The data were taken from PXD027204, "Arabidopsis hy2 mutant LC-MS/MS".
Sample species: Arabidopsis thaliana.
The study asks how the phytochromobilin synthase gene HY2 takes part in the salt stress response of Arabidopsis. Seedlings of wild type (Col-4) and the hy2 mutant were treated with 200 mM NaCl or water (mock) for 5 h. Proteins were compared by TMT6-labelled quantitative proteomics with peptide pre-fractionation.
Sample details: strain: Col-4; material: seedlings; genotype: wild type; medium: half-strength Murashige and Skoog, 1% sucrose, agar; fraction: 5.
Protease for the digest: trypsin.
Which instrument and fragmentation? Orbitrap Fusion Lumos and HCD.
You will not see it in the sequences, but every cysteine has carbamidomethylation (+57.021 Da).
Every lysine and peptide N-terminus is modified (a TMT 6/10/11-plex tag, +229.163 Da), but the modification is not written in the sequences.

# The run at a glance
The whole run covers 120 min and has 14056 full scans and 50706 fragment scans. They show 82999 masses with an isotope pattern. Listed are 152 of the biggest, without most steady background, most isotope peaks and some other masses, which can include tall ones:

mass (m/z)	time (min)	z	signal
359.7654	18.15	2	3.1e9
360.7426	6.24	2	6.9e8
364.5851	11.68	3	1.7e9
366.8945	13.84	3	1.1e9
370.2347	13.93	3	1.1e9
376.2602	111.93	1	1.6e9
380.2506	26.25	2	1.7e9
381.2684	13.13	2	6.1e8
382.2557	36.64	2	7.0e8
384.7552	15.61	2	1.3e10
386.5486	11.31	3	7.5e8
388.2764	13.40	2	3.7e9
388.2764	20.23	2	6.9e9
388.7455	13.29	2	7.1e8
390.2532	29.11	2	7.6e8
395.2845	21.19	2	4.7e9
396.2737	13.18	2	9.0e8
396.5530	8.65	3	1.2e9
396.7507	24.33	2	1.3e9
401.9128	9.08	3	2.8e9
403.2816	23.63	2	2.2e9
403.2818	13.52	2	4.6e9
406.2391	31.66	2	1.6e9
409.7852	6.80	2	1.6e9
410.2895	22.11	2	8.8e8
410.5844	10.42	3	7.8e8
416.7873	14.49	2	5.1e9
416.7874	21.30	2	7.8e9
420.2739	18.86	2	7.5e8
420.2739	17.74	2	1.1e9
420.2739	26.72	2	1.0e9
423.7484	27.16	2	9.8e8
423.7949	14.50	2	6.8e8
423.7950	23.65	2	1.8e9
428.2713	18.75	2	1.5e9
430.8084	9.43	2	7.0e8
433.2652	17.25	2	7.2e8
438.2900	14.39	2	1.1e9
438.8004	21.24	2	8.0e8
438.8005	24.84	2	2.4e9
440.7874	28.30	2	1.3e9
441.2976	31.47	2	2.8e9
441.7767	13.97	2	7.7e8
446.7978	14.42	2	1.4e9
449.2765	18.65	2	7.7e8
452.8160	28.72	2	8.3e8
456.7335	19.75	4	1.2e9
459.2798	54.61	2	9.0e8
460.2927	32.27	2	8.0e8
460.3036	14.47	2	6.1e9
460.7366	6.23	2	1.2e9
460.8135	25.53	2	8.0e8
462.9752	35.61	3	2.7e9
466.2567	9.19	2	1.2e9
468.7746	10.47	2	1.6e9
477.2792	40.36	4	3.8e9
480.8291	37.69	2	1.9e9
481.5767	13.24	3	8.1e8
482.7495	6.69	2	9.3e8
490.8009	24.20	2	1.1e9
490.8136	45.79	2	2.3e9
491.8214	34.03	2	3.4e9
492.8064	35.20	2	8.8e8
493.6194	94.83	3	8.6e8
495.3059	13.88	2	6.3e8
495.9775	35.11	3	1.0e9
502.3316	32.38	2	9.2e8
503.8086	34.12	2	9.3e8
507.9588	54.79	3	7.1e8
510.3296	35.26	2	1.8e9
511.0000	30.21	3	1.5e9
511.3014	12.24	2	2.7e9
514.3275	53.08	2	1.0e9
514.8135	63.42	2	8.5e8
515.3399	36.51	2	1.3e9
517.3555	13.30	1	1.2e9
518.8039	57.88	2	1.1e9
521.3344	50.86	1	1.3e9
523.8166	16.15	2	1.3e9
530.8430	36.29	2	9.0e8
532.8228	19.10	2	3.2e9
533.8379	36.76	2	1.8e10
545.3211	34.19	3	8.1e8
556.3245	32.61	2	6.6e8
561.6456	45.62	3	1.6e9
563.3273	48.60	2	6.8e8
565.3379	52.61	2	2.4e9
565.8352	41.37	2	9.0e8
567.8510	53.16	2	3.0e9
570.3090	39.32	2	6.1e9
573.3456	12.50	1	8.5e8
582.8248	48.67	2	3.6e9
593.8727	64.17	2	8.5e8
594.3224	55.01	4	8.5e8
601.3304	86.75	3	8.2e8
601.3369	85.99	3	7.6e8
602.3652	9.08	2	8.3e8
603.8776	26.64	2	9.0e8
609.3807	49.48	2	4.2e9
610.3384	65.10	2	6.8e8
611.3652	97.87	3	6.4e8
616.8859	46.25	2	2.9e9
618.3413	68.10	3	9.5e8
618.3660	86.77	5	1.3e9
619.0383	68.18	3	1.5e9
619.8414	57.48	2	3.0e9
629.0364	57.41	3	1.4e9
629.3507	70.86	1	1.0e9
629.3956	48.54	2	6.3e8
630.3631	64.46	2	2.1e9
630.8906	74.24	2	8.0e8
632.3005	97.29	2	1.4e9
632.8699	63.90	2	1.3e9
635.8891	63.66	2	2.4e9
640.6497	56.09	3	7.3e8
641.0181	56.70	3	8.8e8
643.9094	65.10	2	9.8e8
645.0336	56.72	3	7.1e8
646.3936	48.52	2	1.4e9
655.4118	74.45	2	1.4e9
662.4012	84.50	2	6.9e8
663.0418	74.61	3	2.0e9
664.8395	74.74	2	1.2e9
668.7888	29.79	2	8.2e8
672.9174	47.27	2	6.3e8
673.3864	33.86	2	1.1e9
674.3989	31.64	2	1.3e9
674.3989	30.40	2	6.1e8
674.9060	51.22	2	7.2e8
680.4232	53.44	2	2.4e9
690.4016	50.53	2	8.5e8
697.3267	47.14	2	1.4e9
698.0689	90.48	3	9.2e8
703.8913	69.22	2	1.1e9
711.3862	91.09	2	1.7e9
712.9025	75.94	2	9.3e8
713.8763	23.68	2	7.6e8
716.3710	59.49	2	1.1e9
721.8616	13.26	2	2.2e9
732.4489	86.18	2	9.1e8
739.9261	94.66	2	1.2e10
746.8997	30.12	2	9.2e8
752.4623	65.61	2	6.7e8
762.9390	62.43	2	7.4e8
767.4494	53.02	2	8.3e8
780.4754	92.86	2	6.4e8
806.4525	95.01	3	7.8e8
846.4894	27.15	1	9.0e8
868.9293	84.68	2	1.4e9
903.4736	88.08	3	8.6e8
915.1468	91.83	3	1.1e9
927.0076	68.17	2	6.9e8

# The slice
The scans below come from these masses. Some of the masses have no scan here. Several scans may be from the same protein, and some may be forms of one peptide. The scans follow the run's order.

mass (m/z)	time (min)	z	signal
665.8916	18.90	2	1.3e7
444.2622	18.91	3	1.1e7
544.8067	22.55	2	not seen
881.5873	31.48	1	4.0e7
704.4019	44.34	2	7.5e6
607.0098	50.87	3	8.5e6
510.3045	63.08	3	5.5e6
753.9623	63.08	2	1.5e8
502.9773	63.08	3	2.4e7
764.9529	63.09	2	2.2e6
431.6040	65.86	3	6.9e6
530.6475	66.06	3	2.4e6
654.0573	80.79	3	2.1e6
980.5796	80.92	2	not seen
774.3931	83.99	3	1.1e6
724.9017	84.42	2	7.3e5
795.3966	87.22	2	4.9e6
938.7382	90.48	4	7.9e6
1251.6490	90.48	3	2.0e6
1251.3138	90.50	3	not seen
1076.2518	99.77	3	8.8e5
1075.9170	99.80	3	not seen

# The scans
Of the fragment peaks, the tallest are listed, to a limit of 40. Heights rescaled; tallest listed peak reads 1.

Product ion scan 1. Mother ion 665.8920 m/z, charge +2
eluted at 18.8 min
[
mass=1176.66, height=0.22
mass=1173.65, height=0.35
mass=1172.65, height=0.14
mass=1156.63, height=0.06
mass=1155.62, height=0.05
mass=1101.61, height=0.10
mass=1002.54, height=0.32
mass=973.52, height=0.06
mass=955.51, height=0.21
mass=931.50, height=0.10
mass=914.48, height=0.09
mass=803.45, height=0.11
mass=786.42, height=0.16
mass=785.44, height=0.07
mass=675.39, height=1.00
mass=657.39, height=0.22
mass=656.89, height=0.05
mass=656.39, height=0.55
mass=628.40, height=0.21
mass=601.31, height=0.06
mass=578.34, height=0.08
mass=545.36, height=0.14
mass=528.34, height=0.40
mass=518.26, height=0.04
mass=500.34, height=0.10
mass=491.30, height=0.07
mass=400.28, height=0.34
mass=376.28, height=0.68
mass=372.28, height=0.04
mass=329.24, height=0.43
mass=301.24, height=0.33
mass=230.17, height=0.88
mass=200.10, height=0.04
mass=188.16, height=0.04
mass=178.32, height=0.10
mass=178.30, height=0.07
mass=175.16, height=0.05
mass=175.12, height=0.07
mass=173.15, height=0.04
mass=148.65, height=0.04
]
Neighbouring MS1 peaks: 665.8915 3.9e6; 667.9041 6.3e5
Assignment: VAQQPSDK (99%)
Explained peaks: 376.28 (y1); 491.30 (y2); 578.34 (y3); 675.39 (y4); 803.45 (y5); 931.50 (y6); 1002.54 (y7); 329.24 (b1); 400.28 (b2); 528.34 (b3); 656.39 (b4); 955.51 (b7); 785.44 (y5-H2O); 786.42 (y5-NH3); 914.48 (y6-NH3); 301.24 (a1); 372.28 (a2); 500.34 (a3); 628.40 (a4); 656.89 (precursor-H2O++); 200.10 (int. AQ); 230.17 (intact tag)

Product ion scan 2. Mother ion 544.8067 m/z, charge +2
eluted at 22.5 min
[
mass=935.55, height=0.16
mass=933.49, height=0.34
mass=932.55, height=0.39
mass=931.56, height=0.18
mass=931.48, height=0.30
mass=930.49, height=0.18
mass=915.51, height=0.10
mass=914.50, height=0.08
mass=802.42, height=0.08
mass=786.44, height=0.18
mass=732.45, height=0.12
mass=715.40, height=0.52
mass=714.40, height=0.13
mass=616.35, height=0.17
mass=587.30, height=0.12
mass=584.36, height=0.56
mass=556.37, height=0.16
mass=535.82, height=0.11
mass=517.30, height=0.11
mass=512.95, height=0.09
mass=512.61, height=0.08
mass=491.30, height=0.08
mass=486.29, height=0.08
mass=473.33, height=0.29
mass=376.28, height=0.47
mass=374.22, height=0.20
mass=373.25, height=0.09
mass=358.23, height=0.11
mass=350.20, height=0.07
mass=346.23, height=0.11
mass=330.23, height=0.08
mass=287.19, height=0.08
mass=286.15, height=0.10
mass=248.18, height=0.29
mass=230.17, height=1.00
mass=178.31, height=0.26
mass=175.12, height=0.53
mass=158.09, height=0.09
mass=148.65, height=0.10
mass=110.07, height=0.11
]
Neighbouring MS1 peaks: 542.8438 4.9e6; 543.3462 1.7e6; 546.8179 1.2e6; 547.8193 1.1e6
Assignment: GSPIMAQR (99%)
Explained peaks: 175.12 (y1); 802.42 (y7); 287.19 (b1); 374.22 (b2); 584.36 (b4); 715.40 (b5); 786.44 (b6); 914.50 (b7); 158.09 (y1-NH3); 286.15 (y2-NH3); 346.23 (a2); 556.37 (a4); 230.17 (intact tag)

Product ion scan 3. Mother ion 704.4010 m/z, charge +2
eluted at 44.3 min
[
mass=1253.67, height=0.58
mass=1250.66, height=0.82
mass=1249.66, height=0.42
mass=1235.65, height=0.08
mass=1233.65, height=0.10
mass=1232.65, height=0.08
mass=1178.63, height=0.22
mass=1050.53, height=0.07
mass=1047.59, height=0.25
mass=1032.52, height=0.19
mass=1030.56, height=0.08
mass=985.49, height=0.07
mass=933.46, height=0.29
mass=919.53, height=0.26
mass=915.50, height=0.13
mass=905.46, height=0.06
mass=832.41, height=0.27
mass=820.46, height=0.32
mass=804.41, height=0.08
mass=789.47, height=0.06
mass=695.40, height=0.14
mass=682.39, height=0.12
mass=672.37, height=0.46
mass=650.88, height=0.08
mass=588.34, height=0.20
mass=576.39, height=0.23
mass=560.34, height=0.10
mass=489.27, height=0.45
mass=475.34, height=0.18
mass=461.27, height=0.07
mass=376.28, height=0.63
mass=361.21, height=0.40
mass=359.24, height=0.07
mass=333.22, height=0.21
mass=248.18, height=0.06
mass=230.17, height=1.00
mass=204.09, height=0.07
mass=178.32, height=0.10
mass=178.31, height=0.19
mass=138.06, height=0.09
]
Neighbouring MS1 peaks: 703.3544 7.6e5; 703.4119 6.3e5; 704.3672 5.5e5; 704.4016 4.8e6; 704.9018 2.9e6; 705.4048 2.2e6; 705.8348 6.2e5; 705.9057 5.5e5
Assignment: MQVDETVK (99%)
Explained peaks: 376.28 (y1); 475.34 (y2); 576.39 (y3); 820.46 (y5); 919.53 (y6); 1047.59 (y7); 361.21 (b1); 489.27 (b2); 588.34 (b3); 832.41 (b5); 933.46 (b6); 1032.52 (b7); 1030.56 (y7-NH3); 333.22 (a1); 461.27 (a2); 560.34 (a3); 804.41 (a5); 905.46 (a6); 695.40 (precursor-H2O++); 230.17 (intact tag)

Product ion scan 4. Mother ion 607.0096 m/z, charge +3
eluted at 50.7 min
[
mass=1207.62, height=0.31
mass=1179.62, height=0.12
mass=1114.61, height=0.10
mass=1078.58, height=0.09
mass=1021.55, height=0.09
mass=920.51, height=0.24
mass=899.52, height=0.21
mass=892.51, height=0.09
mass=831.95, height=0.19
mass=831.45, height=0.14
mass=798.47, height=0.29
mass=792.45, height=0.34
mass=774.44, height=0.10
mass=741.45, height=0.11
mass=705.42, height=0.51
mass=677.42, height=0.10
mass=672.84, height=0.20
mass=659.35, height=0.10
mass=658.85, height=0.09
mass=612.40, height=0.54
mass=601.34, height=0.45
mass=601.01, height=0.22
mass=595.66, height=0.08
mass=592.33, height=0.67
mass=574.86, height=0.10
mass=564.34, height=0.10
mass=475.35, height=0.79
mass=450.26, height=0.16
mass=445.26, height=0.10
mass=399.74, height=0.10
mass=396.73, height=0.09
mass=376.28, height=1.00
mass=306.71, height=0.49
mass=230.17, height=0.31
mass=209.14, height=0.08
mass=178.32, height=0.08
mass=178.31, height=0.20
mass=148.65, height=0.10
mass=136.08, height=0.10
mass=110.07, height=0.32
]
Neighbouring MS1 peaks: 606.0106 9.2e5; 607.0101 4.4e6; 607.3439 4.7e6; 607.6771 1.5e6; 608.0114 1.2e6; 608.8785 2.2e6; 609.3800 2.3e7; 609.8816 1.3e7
Assignment: TGGFLSQTGEHVK (99%)
Explained peaks: 376.28 (y1); 475.35 (y2); 612.40 (y3); 306.71 (y3++); 741.45 (y4); 798.47 (y5); 399.74 (y5++); 899.52 (y6); 450.26 (y6++); 1114.61 (y8); 445.26 (b3); 592.33 (b4); 705.42 (b5); 792.45 (b6); 920.51 (b7); 1021.55 (b8); 1078.58 (b9); 1207.62 (b10); 672.84 (b11++); 774.44 (b6-H2O); 564.34 (a4); 677.42 (a5); 892.51 (a7); 1179.62 (a10); 601.01 (precursor-H2O+++); 601.34 (precursor-NH3+++); 110.07 (immonium H); 230.17 (intact tag)

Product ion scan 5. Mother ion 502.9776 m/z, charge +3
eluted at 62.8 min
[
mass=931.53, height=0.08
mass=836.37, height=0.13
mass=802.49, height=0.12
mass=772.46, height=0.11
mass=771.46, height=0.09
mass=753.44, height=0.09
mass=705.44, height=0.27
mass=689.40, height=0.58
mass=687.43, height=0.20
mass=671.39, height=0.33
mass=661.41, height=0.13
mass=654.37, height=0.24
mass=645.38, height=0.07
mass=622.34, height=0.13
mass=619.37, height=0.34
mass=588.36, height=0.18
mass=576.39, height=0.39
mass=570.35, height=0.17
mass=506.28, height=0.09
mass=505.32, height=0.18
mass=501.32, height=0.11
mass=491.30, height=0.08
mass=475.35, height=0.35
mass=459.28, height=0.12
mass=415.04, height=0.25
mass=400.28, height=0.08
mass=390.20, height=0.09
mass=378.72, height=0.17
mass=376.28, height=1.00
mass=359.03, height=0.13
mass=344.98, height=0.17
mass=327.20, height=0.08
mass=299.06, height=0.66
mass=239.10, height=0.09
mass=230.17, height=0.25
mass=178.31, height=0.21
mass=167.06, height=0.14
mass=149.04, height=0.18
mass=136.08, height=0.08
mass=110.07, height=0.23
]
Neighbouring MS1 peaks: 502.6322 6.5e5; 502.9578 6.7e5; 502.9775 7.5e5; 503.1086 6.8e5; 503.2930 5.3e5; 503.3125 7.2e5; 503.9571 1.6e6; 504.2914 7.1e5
Assignment: GLTSTIETVK (99%)
Explained peaks: 376.28 (y1); 475.35 (y2); 576.39 (y3); 705.44 (y4); 400.28 (b2); 501.32 (b3); 588.36 (b4); 689.40 (b5); 802.49 (b6); 931.53 (b7); 687.43 (y4-H2O); 570.35 (b4-H2O); 671.39 (b5-H2O); 661.41 (a5); 230.17 (intact tag)

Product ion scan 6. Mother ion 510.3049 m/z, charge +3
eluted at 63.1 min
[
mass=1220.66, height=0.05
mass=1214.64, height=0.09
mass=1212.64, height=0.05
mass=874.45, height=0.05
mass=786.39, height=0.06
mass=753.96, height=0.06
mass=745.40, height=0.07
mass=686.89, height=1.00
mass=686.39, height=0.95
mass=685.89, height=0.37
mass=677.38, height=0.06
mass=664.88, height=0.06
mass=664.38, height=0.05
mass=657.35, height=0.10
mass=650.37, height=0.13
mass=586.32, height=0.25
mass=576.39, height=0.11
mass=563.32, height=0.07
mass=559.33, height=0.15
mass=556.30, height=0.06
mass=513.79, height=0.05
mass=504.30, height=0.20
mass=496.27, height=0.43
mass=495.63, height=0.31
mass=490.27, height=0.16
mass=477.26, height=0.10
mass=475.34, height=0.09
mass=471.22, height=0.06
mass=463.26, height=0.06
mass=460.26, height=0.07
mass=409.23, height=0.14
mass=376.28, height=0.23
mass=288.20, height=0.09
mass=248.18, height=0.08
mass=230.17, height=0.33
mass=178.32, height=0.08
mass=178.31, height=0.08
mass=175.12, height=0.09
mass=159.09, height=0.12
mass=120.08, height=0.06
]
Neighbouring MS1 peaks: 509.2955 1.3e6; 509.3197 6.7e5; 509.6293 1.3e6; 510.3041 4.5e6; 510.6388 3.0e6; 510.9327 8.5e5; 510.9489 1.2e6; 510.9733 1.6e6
Assignment: GLTSTIETVK with a sodium ion in place of a proton (+21.982 Da) (unlocalised) (35%)
Explained peaks: 376.28 (y1); 475.34 (y2); 576.39 (y3); 504.30 (precursor-H2O+++); 230.17 (intact tag)

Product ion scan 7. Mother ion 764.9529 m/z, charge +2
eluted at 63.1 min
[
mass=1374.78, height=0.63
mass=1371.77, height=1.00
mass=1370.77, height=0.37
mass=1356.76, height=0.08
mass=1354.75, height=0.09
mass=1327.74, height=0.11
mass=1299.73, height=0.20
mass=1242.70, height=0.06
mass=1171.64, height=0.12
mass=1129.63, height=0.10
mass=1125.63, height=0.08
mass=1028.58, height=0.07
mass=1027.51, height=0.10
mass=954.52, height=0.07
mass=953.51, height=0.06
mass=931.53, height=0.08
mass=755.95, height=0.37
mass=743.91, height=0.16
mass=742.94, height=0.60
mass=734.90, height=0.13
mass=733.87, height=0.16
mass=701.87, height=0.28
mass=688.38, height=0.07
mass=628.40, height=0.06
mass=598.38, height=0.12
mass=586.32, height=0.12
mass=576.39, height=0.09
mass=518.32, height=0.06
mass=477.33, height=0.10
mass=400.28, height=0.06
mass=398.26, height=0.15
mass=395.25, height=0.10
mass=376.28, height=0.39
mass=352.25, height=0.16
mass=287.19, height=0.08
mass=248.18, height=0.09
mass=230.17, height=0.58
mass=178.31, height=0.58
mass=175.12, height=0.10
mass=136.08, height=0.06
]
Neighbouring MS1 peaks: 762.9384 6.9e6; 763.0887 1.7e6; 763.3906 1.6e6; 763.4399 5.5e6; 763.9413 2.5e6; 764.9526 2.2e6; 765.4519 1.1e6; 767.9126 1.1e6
Compared with scan 5, the neutral mass is about 21.98 Da heavier. Shared peaks include that scan's b2, y1 and y3. Moved by the same mass: scan 5's b7 to 953.51.
Assignment: GLTSTIETVK and a sodium ion in place of a proton (+21.982 Da), position not fixed by the fragments (70%)
Explained peaks: 376.28 (y1); 576.39 (y3); 1028.58 (y7); 1129.63 (y8); 1242.70 (y9); 287.19 (b1); 400.28 (b2); 953.51 (b7); 755.95 (precursor-H2O++); 230.17 (intact tag); 954.52 (b7 13C)

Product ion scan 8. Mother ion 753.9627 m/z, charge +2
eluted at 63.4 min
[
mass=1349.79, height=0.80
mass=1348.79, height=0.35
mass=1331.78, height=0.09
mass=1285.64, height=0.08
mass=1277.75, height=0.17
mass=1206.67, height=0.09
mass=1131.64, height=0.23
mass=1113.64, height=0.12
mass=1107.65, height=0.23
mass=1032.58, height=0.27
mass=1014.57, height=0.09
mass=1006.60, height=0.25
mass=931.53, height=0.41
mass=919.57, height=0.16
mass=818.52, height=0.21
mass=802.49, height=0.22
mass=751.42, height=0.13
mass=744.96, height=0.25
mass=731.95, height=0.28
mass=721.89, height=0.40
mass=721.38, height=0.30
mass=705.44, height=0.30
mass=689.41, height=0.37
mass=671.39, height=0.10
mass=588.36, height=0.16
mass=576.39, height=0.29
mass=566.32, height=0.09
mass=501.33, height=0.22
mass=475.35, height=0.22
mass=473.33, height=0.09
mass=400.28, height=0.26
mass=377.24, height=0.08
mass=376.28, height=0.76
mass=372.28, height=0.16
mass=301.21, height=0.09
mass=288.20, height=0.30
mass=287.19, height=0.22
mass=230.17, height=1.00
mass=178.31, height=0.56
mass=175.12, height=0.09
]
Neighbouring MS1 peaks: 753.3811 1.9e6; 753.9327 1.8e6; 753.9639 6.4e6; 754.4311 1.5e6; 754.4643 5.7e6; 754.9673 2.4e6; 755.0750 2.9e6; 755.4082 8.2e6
The same neutral mass as scan 5, in a different charge state. Recurring here: scan 5's b4, b5, b6, b7, y1, y2, y3 and y4.
Assignment: GLTSTIETVK (99%)
Explained peaks: 376.28 (y1); 475.35 (y2); 576.39 (y3); 705.44 (y4); 818.52 (y5); 919.57 (y6); 1006.60 (y7); 1107.65 (y8); 287.19 (b1); 400.28 (b2); 501.33 (b3); 588.36 (b4); 689.41 (b5); 802.49 (b6); 931.53 (b7); 1032.58 (b8); 671.39 (b5-H2O); 1014.57 (b8-H2O); 1113.64 (b9-H2O); 372.28 (a2); 473.33 (a3); 744.96 (precursor-H2O++); 230.17 (intact tag)

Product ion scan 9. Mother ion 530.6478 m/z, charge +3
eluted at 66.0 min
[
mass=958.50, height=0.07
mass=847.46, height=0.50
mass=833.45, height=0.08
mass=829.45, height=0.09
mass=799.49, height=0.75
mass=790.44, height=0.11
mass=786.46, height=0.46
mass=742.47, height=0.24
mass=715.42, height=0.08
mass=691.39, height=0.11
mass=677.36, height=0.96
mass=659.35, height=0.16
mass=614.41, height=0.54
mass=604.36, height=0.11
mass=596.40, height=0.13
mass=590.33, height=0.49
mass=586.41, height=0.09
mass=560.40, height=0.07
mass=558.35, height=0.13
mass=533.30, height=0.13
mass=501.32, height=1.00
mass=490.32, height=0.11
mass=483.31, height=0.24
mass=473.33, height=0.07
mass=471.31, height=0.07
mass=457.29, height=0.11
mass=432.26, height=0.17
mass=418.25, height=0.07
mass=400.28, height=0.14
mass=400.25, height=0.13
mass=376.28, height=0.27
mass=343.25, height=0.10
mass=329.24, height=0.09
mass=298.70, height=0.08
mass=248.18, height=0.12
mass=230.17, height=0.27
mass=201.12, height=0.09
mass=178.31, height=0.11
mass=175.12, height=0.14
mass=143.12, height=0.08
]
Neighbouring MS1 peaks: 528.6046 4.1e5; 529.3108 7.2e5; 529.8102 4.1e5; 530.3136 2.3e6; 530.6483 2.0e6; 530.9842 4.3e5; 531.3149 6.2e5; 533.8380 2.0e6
Assignment: LQSLDLSNNK (99%)
Explained peaks: 376.28 (y1); 490.32 (y2); 604.36 (y3); 691.39 (y4); 343.25 (b1); 471.31 (b2); 558.35 (b3); 786.46 (b5); 230.17 (intact tag)
Looks chimeric with: VATIQGLSGTGSLR, charge 3, m/z 530.31; its peaks: 175.12 (y1); 400.28 (b2); 432.26 (y4); 501.32 (b3); 533.30 (y5); 590.33 (y6); 614.41 (b4); 677.36 (y7); 742.47 (b5); 790.44 (y8); 799.49 (b6); 847.46 (y9)

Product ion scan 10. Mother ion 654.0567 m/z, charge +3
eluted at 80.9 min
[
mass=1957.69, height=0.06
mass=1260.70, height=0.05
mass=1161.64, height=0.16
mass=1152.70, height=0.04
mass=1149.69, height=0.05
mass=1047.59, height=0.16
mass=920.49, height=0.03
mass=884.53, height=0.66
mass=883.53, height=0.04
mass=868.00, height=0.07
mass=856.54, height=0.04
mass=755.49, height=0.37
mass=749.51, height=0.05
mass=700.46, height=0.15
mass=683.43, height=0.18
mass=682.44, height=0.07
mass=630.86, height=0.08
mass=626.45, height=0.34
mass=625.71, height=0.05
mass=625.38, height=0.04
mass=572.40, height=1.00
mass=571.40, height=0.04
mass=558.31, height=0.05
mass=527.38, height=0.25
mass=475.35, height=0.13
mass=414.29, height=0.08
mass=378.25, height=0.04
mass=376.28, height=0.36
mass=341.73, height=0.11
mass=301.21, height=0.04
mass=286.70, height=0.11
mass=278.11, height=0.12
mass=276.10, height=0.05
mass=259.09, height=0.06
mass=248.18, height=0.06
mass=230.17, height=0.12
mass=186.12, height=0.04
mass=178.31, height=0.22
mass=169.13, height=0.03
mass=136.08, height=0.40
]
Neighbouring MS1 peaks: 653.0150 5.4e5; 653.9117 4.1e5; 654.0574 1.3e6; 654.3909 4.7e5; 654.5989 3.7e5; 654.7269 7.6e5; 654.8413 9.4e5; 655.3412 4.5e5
Assignment: AILVEEYNVQPVK (99%)
Explained peaks: 376.28 (y1); 475.35 (y2); 572.40 (y3); 286.70 (y3++); 700.46 (y4); 301.21 (b1); 414.29 (b2); 527.38 (b3); 626.45 (b4); 755.49 (b5); 884.53 (b6); 1047.59 (b7); 1161.64 (b8); 1260.70 (b9); 682.44 (y4-H2O); 683.43 (y4-NH3); 856.54 (a6); 259.09 (int. EE); 278.11 (int. YN); 136.08 (immonium Y); 230.17 (intact tag)

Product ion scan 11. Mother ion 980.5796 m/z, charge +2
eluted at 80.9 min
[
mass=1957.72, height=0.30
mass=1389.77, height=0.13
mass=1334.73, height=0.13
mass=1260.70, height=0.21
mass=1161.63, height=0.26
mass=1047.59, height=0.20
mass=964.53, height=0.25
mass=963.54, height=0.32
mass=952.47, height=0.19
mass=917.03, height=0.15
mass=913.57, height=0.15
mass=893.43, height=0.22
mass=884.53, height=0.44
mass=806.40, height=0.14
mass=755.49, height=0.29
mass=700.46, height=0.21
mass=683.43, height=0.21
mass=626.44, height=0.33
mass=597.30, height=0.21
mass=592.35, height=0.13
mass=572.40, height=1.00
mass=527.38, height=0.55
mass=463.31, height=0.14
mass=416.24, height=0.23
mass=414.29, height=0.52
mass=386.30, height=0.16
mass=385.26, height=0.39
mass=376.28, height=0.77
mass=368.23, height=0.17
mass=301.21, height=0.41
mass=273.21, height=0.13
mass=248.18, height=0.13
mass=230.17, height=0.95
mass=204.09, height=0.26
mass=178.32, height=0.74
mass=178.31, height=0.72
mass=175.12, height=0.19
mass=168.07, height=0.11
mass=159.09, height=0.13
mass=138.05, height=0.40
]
Same neutral mass as scan 10, in a different charge state and at about the same time. Recurring here: that scan's b5, b6, b7, b8, b9, y1, y3 and y4.
Assignment: AILVEEYNVQPVK (99%)
Explained peaks: 376.28 (y1); 572.40 (y3); 700.46 (y4); 913.57 (y6); 1334.73 (y9); 301.21 (b1); 414.29 (b2); 527.38 (b3); 626.44 (b4); 755.49 (b5); 884.53 (b6); 1047.59 (b7); 1161.63 (b8); 1260.70 (b9); 683.43 (y4-NH3); 273.21 (a1); 386.30 (a2); 230.17 (intact tag)

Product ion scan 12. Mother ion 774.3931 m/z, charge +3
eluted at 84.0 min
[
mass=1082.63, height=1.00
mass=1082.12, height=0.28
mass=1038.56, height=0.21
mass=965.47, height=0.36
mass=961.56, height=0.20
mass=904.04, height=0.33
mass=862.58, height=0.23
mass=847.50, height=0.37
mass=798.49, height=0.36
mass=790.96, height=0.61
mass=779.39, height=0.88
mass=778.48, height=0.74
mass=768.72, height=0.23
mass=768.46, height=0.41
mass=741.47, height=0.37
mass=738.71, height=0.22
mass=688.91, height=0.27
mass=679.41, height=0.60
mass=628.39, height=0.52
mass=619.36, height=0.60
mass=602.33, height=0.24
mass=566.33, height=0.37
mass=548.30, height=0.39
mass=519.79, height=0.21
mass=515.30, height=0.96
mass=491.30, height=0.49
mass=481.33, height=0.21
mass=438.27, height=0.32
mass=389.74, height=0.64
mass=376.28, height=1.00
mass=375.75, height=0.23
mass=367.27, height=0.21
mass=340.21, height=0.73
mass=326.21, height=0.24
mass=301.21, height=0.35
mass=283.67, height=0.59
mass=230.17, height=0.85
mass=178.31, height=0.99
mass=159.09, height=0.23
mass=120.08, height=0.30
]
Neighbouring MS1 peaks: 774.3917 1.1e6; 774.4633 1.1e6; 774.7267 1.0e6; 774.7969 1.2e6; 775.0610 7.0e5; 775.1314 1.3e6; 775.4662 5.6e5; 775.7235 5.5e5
Assignment: AHQLVMEGFNWCQDK (99%)
Explained peaks: 376.28 (y1); 491.30 (y2); 619.36 (y3); 779.39 (y4); 965.47 (y5); 301.21 (b1); 438.27 (b2); 566.33 (b3); 283.67 (b3++); 679.41 (b4); 340.21 (b4++); 778.48 (b5); 389.74 (b5++); 1038.56 (b7); 519.79 (b7++); 548.30 (b8++); 602.33 (y3-NH3); 768.72 (precursor-NH3+++); 120.08 (immonium F); 159.09 (immonium W); 230.17 (intact tag)
Looks chimeric with: AVDIIGFGTGAEVEKK, charge 3, m/z 774.46; its peaks: 515.30 (b3); 628.39 (b4); 741.47 (b5); 798.49 (b6); 862.58 (y3)

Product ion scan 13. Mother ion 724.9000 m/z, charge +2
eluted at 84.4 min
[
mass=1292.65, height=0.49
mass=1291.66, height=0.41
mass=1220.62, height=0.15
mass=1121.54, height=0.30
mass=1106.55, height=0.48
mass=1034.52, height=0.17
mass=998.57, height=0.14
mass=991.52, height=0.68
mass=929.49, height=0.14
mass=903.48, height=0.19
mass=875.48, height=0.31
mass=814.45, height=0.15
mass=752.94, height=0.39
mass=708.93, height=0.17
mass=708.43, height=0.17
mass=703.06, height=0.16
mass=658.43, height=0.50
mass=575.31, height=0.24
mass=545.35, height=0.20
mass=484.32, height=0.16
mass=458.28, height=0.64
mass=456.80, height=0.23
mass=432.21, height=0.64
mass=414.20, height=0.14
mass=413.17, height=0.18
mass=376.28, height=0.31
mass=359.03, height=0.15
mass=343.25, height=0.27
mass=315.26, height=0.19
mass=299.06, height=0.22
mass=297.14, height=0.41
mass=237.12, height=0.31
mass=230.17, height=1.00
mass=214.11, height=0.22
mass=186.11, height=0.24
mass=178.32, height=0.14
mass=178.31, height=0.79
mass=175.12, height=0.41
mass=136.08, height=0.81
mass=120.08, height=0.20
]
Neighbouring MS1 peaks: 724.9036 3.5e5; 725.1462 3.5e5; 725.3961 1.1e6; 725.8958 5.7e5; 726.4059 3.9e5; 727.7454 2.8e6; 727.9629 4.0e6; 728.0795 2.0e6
Assignment: IDELNIAFER (65%)
Explained peaks: 175.12 (y1); 991.52 (y8); 1106.55 (y9); 343.25 (b1); 458.28 (b2); 814.45 (b5); 998.57 (b7); 315.26 (a1); 120.08 (immonium F); 230.17 (intact tag)

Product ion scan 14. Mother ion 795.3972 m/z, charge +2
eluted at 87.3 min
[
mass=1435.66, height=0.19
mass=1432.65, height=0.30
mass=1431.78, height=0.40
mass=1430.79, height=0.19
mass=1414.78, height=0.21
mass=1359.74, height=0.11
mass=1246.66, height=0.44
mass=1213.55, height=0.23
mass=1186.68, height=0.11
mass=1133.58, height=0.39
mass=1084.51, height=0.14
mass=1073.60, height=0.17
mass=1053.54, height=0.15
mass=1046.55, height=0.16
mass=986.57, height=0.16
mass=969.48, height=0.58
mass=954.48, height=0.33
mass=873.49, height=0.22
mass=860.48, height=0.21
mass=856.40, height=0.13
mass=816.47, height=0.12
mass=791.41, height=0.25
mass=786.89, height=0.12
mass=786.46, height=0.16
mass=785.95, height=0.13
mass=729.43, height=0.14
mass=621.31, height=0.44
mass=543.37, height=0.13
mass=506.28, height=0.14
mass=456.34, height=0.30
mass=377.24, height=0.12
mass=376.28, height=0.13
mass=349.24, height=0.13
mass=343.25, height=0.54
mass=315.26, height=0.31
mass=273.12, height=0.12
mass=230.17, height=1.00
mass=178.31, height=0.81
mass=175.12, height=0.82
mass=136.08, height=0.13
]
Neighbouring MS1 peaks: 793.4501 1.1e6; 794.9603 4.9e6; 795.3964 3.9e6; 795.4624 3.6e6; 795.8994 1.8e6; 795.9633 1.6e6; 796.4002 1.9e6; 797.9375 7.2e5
Assignment: FEDLGYVMSGSR (99%)
Explained peaks: 175.12 (y1); 856.40 (y8); 969.48 (y9); 1084.51 (y10); 1213.55 (y11); 377.24 (b1); 506.28 (b2); 621.31 (b3); 791.41 (b5); 954.48 (b6); 1053.54 (b7); 349.24 (a1); 136.08 (immonium Y); 230.17 (intact tag)
Looks chimeric with: LLSGESGISLIDR, charge 2, m/z 794.96; its peaks: 456.34 (b2); 543.37 (b3); 729.43 (b5); 816.47 (b6); 860.48 (y8); 873.49 (b7); 986.57 (b8); 1046.55 (y10); 1073.60 (b9); 1133.58 (y11); 1186.68 (b10); 1246.66 (y12)

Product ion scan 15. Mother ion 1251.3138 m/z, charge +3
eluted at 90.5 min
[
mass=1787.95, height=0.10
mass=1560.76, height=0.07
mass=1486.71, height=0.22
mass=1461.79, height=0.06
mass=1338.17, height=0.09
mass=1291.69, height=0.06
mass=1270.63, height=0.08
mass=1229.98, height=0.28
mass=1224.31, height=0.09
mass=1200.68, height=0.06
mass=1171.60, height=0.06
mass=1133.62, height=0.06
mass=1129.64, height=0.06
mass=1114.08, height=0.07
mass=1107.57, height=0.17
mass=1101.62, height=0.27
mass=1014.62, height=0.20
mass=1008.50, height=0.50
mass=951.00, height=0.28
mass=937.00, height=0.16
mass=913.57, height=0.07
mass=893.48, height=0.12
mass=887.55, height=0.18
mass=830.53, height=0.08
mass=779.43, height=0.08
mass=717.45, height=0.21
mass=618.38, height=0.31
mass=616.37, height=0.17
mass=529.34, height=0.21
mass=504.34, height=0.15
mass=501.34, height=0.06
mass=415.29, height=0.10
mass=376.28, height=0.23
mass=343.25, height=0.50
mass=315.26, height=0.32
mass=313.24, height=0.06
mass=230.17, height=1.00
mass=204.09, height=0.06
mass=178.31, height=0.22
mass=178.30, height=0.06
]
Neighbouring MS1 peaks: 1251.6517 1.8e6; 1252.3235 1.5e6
Assignment: IWSYNDVYTDGKPTQGGFADTM(+15.99)IVNQK (99%)
Explained peaks: 376.28 (y1); 504.34 (y2); 618.38 (y3); 717.45 (y4); 830.53 (y5); 1133.62 (y17++); 343.25 (b1); 529.34 (b2); 616.37 (b3); 779.43 (b4); 893.48 (b5); 1008.50 (b6); 1107.57 (b7); 1270.63 (b8); 1486.71 (b10); 951.00 (b12++); 1114.08 (b15++); 913.57 (y6-CH4SO); 1014.62 (y7-CH4SO); 1129.64 (y8-CH4SO); 1200.68 (y9-CH4SO); 1461.79 (y12-CH4SO); 1787.95 (y15-CH4SO); 1101.62 (y17-CH4SO++); 315.26 (a1); 501.34 (a2); 1229.98 (precursor-CH4SO+++); 415.29 (int. GK); 230.17 (intact tag)

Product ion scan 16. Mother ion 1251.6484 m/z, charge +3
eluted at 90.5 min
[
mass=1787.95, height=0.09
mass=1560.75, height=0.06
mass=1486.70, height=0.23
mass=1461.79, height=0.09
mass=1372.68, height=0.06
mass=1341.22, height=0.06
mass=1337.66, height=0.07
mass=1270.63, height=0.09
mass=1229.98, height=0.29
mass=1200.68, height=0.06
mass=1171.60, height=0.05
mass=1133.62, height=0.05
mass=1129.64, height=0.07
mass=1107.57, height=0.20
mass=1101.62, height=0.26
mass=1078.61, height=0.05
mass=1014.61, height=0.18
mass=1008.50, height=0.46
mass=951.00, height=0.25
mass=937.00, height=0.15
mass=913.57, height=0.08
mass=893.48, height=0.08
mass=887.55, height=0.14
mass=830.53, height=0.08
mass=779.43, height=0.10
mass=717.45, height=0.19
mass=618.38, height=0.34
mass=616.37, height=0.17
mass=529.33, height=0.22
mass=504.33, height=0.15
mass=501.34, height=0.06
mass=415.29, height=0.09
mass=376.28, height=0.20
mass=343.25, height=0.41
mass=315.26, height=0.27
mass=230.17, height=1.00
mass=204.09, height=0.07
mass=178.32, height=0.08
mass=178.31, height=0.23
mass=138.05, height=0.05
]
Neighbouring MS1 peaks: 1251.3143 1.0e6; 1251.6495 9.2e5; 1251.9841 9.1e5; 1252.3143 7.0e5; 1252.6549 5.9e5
Assignment: IWSYNDVYTDGKPTQGGFADTM(+15.99)IVNQK isolated at M+1 (99%)
Explained peaks: 376.28 (y1); 504.33 (y2); 618.38 (y3); 717.45 (y4); 830.53 (y5); 1078.61 (y7); 1133.62 (y17++); 343.25 (b1); 529.33 (b2); 616.37 (b3); 779.43 (b4); 893.48 (b5); 1008.50 (b6); 1107.57 (b7); 1270.63 (b8); 1486.70 (b10); 951.00 (b12++); 1337.66 (b20++); 913.57 (y6-CH4SO); 1014.61 (y7-CH4SO); 1129.64 (y8-CH4SO); 1200.68 (y9-CH4SO); 1461.79 (y12-CH4SO); 1787.95 (y15-CH4SO); 1101.62 (y17-CH4SO++); 315.26 (a1); 501.34 (a2); 1229.98 (precursor-CH4SO+++); 415.29 (int. GK); 230.17 (intact tag)

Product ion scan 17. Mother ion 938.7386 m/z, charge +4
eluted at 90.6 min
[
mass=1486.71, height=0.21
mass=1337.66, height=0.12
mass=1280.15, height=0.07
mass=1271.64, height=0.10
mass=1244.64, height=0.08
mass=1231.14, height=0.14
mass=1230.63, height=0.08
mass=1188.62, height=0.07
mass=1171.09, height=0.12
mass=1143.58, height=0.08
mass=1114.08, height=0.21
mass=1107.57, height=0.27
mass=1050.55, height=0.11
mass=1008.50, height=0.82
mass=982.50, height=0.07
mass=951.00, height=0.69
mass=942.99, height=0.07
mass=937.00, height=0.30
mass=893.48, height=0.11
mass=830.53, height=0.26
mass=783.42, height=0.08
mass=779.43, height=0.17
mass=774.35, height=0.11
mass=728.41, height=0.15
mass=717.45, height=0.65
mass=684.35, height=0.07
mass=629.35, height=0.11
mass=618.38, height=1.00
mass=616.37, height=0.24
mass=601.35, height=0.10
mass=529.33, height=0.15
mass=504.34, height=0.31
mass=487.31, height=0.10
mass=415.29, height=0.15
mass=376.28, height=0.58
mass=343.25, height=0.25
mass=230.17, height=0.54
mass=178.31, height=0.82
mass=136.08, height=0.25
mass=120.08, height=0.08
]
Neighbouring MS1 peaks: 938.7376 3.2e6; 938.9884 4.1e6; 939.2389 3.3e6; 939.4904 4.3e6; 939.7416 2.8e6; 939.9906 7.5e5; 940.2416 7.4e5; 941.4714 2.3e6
The same neutral mass as scan 15, in a different charge state and at about the same time. Recurring here: scan 15's b10, b12++, b15++, y1, y2, y3, y4 and y5.
Assignment: IWSYNDVYTDGKPTQGGFADTM(+15.99)IVNQK (99%)
Explained peaks: 376.28 (y1); 504.34 (y2); 618.38 (y3); 717.45 (y4); 830.53 (y5); 343.25 (b1); 529.33 (b2); 616.37 (b3); 779.43 (b4); 893.48 (b5); 1008.50 (b6); 1107.57 (b7); 1486.71 (b10); 951.00 (b12++); 1114.08 (b15++); 1171.09 (b17++); 1244.64 (b18++); 1280.15 (b19++); 1337.66 (b20++); 487.31 (y2-NH3); 601.35 (y3-NH3); 1271.64 (b19-NH3++); 415.29 (int. GK); 120.08 (immonium F); 136.08 (immonium Y); 230.17 (intact tag)

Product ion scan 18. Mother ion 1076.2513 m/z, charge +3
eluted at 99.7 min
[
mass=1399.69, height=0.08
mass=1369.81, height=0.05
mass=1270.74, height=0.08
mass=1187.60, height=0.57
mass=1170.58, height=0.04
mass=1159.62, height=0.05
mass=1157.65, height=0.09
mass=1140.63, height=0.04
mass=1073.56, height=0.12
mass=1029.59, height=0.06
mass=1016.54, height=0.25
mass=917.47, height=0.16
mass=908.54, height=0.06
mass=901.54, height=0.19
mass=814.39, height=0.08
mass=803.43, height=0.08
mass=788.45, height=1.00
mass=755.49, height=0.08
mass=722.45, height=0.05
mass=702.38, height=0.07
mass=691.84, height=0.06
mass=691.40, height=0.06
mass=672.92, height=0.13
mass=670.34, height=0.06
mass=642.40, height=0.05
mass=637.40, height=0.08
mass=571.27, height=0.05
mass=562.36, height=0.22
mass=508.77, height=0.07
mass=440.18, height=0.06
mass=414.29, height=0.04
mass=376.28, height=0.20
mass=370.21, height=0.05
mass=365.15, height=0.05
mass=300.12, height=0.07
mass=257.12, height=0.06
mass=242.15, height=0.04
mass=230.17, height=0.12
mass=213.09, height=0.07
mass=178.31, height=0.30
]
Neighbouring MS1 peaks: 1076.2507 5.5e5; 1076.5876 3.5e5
Assignment: LACQTNVGNPDSTGLVVIQQLPEWK isolated at M+1 (99%)
Explained peaks: 376.28 (y1); 562.36 (y2); 691.40 (y3); 788.45 (y4); 901.54 (y5); 1029.59 (y6); 1157.65 (y7); 1270.74 (y8); 1369.81 (y9); 414.29 (b2); 702.38 (b4); 803.43 (b5); 917.47 (b6); 1016.54 (b7); 1073.56 (b8); 1187.60 (b9); 1399.69 (b11); 1140.63 (y7-NH3); 1170.58 (b9-NH3); 1159.62 (a9); 213.09 (int. PD); 242.15 (int. IQ); 257.12 (int. QQ); 300.12 (int. PDS); 370.21 (int. IQQ); 571.27 (int. PDSTGL); 230.17 (intact tag)

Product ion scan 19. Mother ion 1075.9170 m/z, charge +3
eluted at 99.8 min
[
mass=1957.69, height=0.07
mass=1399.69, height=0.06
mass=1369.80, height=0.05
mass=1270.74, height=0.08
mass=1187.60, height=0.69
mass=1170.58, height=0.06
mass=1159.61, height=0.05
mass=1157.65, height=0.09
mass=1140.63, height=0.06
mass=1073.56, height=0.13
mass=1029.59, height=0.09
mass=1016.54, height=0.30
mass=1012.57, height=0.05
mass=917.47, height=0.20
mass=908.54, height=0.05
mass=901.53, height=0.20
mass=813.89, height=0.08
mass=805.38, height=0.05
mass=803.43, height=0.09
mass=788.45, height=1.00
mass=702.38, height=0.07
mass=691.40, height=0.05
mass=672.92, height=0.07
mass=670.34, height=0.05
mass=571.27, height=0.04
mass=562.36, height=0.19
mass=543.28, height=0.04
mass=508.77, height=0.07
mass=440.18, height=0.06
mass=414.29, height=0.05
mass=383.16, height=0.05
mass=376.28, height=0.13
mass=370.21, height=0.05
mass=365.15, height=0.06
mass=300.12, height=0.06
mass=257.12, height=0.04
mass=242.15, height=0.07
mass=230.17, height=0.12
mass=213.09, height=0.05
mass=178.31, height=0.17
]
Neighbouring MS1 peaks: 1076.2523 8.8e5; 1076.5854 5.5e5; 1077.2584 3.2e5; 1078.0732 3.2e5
Assignment: LACQTNVGNPDSTGLVVIQQLPEWK (99%)
Explained peaks: 376.28 (y1); 562.36 (y2); 691.40 (y3); 788.45 (y4); 901.53 (y5); 1029.59 (y6); 1157.65 (y7); 1270.74 (y8); 1369.80 (y9); 414.29 (b2); 702.38 (b4); 803.43 (b5); 917.47 (b6); 1016.54 (b7); 1073.56 (b8); 1187.60 (b9); 1399.69 (b11); 1012.57 (y6-NH3); 1140.63 (y7-NH3); 1170.58 (b9-NH3); 1159.61 (a9); 213.09 (int. PD); 242.15 (int. IQ); 257.12 (int. QQ); 300.12 (int. PDS); 370.21 (int. IQQ); 571.27 (int. PDSTGL); 230.17 (intact tag)

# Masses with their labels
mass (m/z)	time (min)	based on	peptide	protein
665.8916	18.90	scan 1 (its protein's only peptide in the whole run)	VAQQPSDK	F14P3.15 (rests on one peptide)
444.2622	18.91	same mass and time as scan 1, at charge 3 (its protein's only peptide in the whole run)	VAQQPSDK	F14P3.15 (rests on one peptide)
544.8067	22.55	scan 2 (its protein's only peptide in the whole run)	GSPIMAQR	SBT2.3 (rests on one peptide)
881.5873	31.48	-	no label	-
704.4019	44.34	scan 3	MQVDETVK	MAS2
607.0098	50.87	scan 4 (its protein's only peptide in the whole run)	TGGFLSQTGEHVK	LEA29 (rests on one peptide)
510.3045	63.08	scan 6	GLTSTIETVK plus a sodium ion in place of a proton (+21.982 Da), site not determined (only a guess)	CAD4, if the peptide is right
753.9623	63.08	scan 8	GLTSTIETVK	CAD4
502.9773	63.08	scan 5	GLTSTIETVK	CAD4
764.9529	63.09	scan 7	GLTSTIETVK with a sodium ion in place of a proton (+21.982 Da); the site is not settled (uncertain)	CAD4, if the peptide is right
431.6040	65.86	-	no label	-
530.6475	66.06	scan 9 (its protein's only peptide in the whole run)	LQSLDLSNNK	At2g24230 (rests on one peptide)
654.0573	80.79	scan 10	AILVEEYNVQPVK	PP2A2 (or a close relative)
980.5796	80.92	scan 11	AILVEEYNVQPVK	PP2A2 (or a close relative)
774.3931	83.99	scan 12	AHQLVMEGFNWCQDK	PP2A2
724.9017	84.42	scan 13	IDELNIAFER (uncertain)	CAD4, if the peptide is right
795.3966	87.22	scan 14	FEDLGYVMSGSR	MAS2
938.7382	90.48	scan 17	IWSYNDVYTDGKPTQGGFADTM(+15.99)IVNQK	CAD4
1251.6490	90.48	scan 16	IWSYNDVYTDGKPTQGGFADTM(+15.99)IVNQK isolated at M+1	CAD4
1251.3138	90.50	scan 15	IWSYNDVYTDGKPTQGGFADTM(+15.99)IVNQK	CAD4
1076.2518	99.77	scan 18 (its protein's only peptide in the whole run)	LACQTNVGNPDSTGLVVIQQLPEWK isolated at M+1	PNSB3 (rests on one peptide)
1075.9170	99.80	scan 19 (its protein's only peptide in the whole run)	LACQTNVGNPDSTGLVVIQQLPEWK	PNSB3 (rests on one peptide)

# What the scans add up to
- Scans 3 and 14: 2 peptides of AT4g02720/T10P11_1 (MAS2, Q8S9I4). These scans cover residues 244-251 and 339-350 of its 422 residues.
- Scans 5, 8, 15, 16 and 17: 2 peptides of Cinnamyl alcohol dehydrogenase 4 (CAD4, P48523). These scans cover residues 119-145 and 318-327 of its 365 residues. Scans 6, 7 and 13 may belong here too.
- Scans 10, 11 and 12: 2 peptides of Serine/threonine-protein phosphatase PP2A-2 catalytic subunit (PP2A2, Q07098). These scans cover residues 34-46 and 237-251 of its 306 residues. 1 of the peptides could also come from a close relative.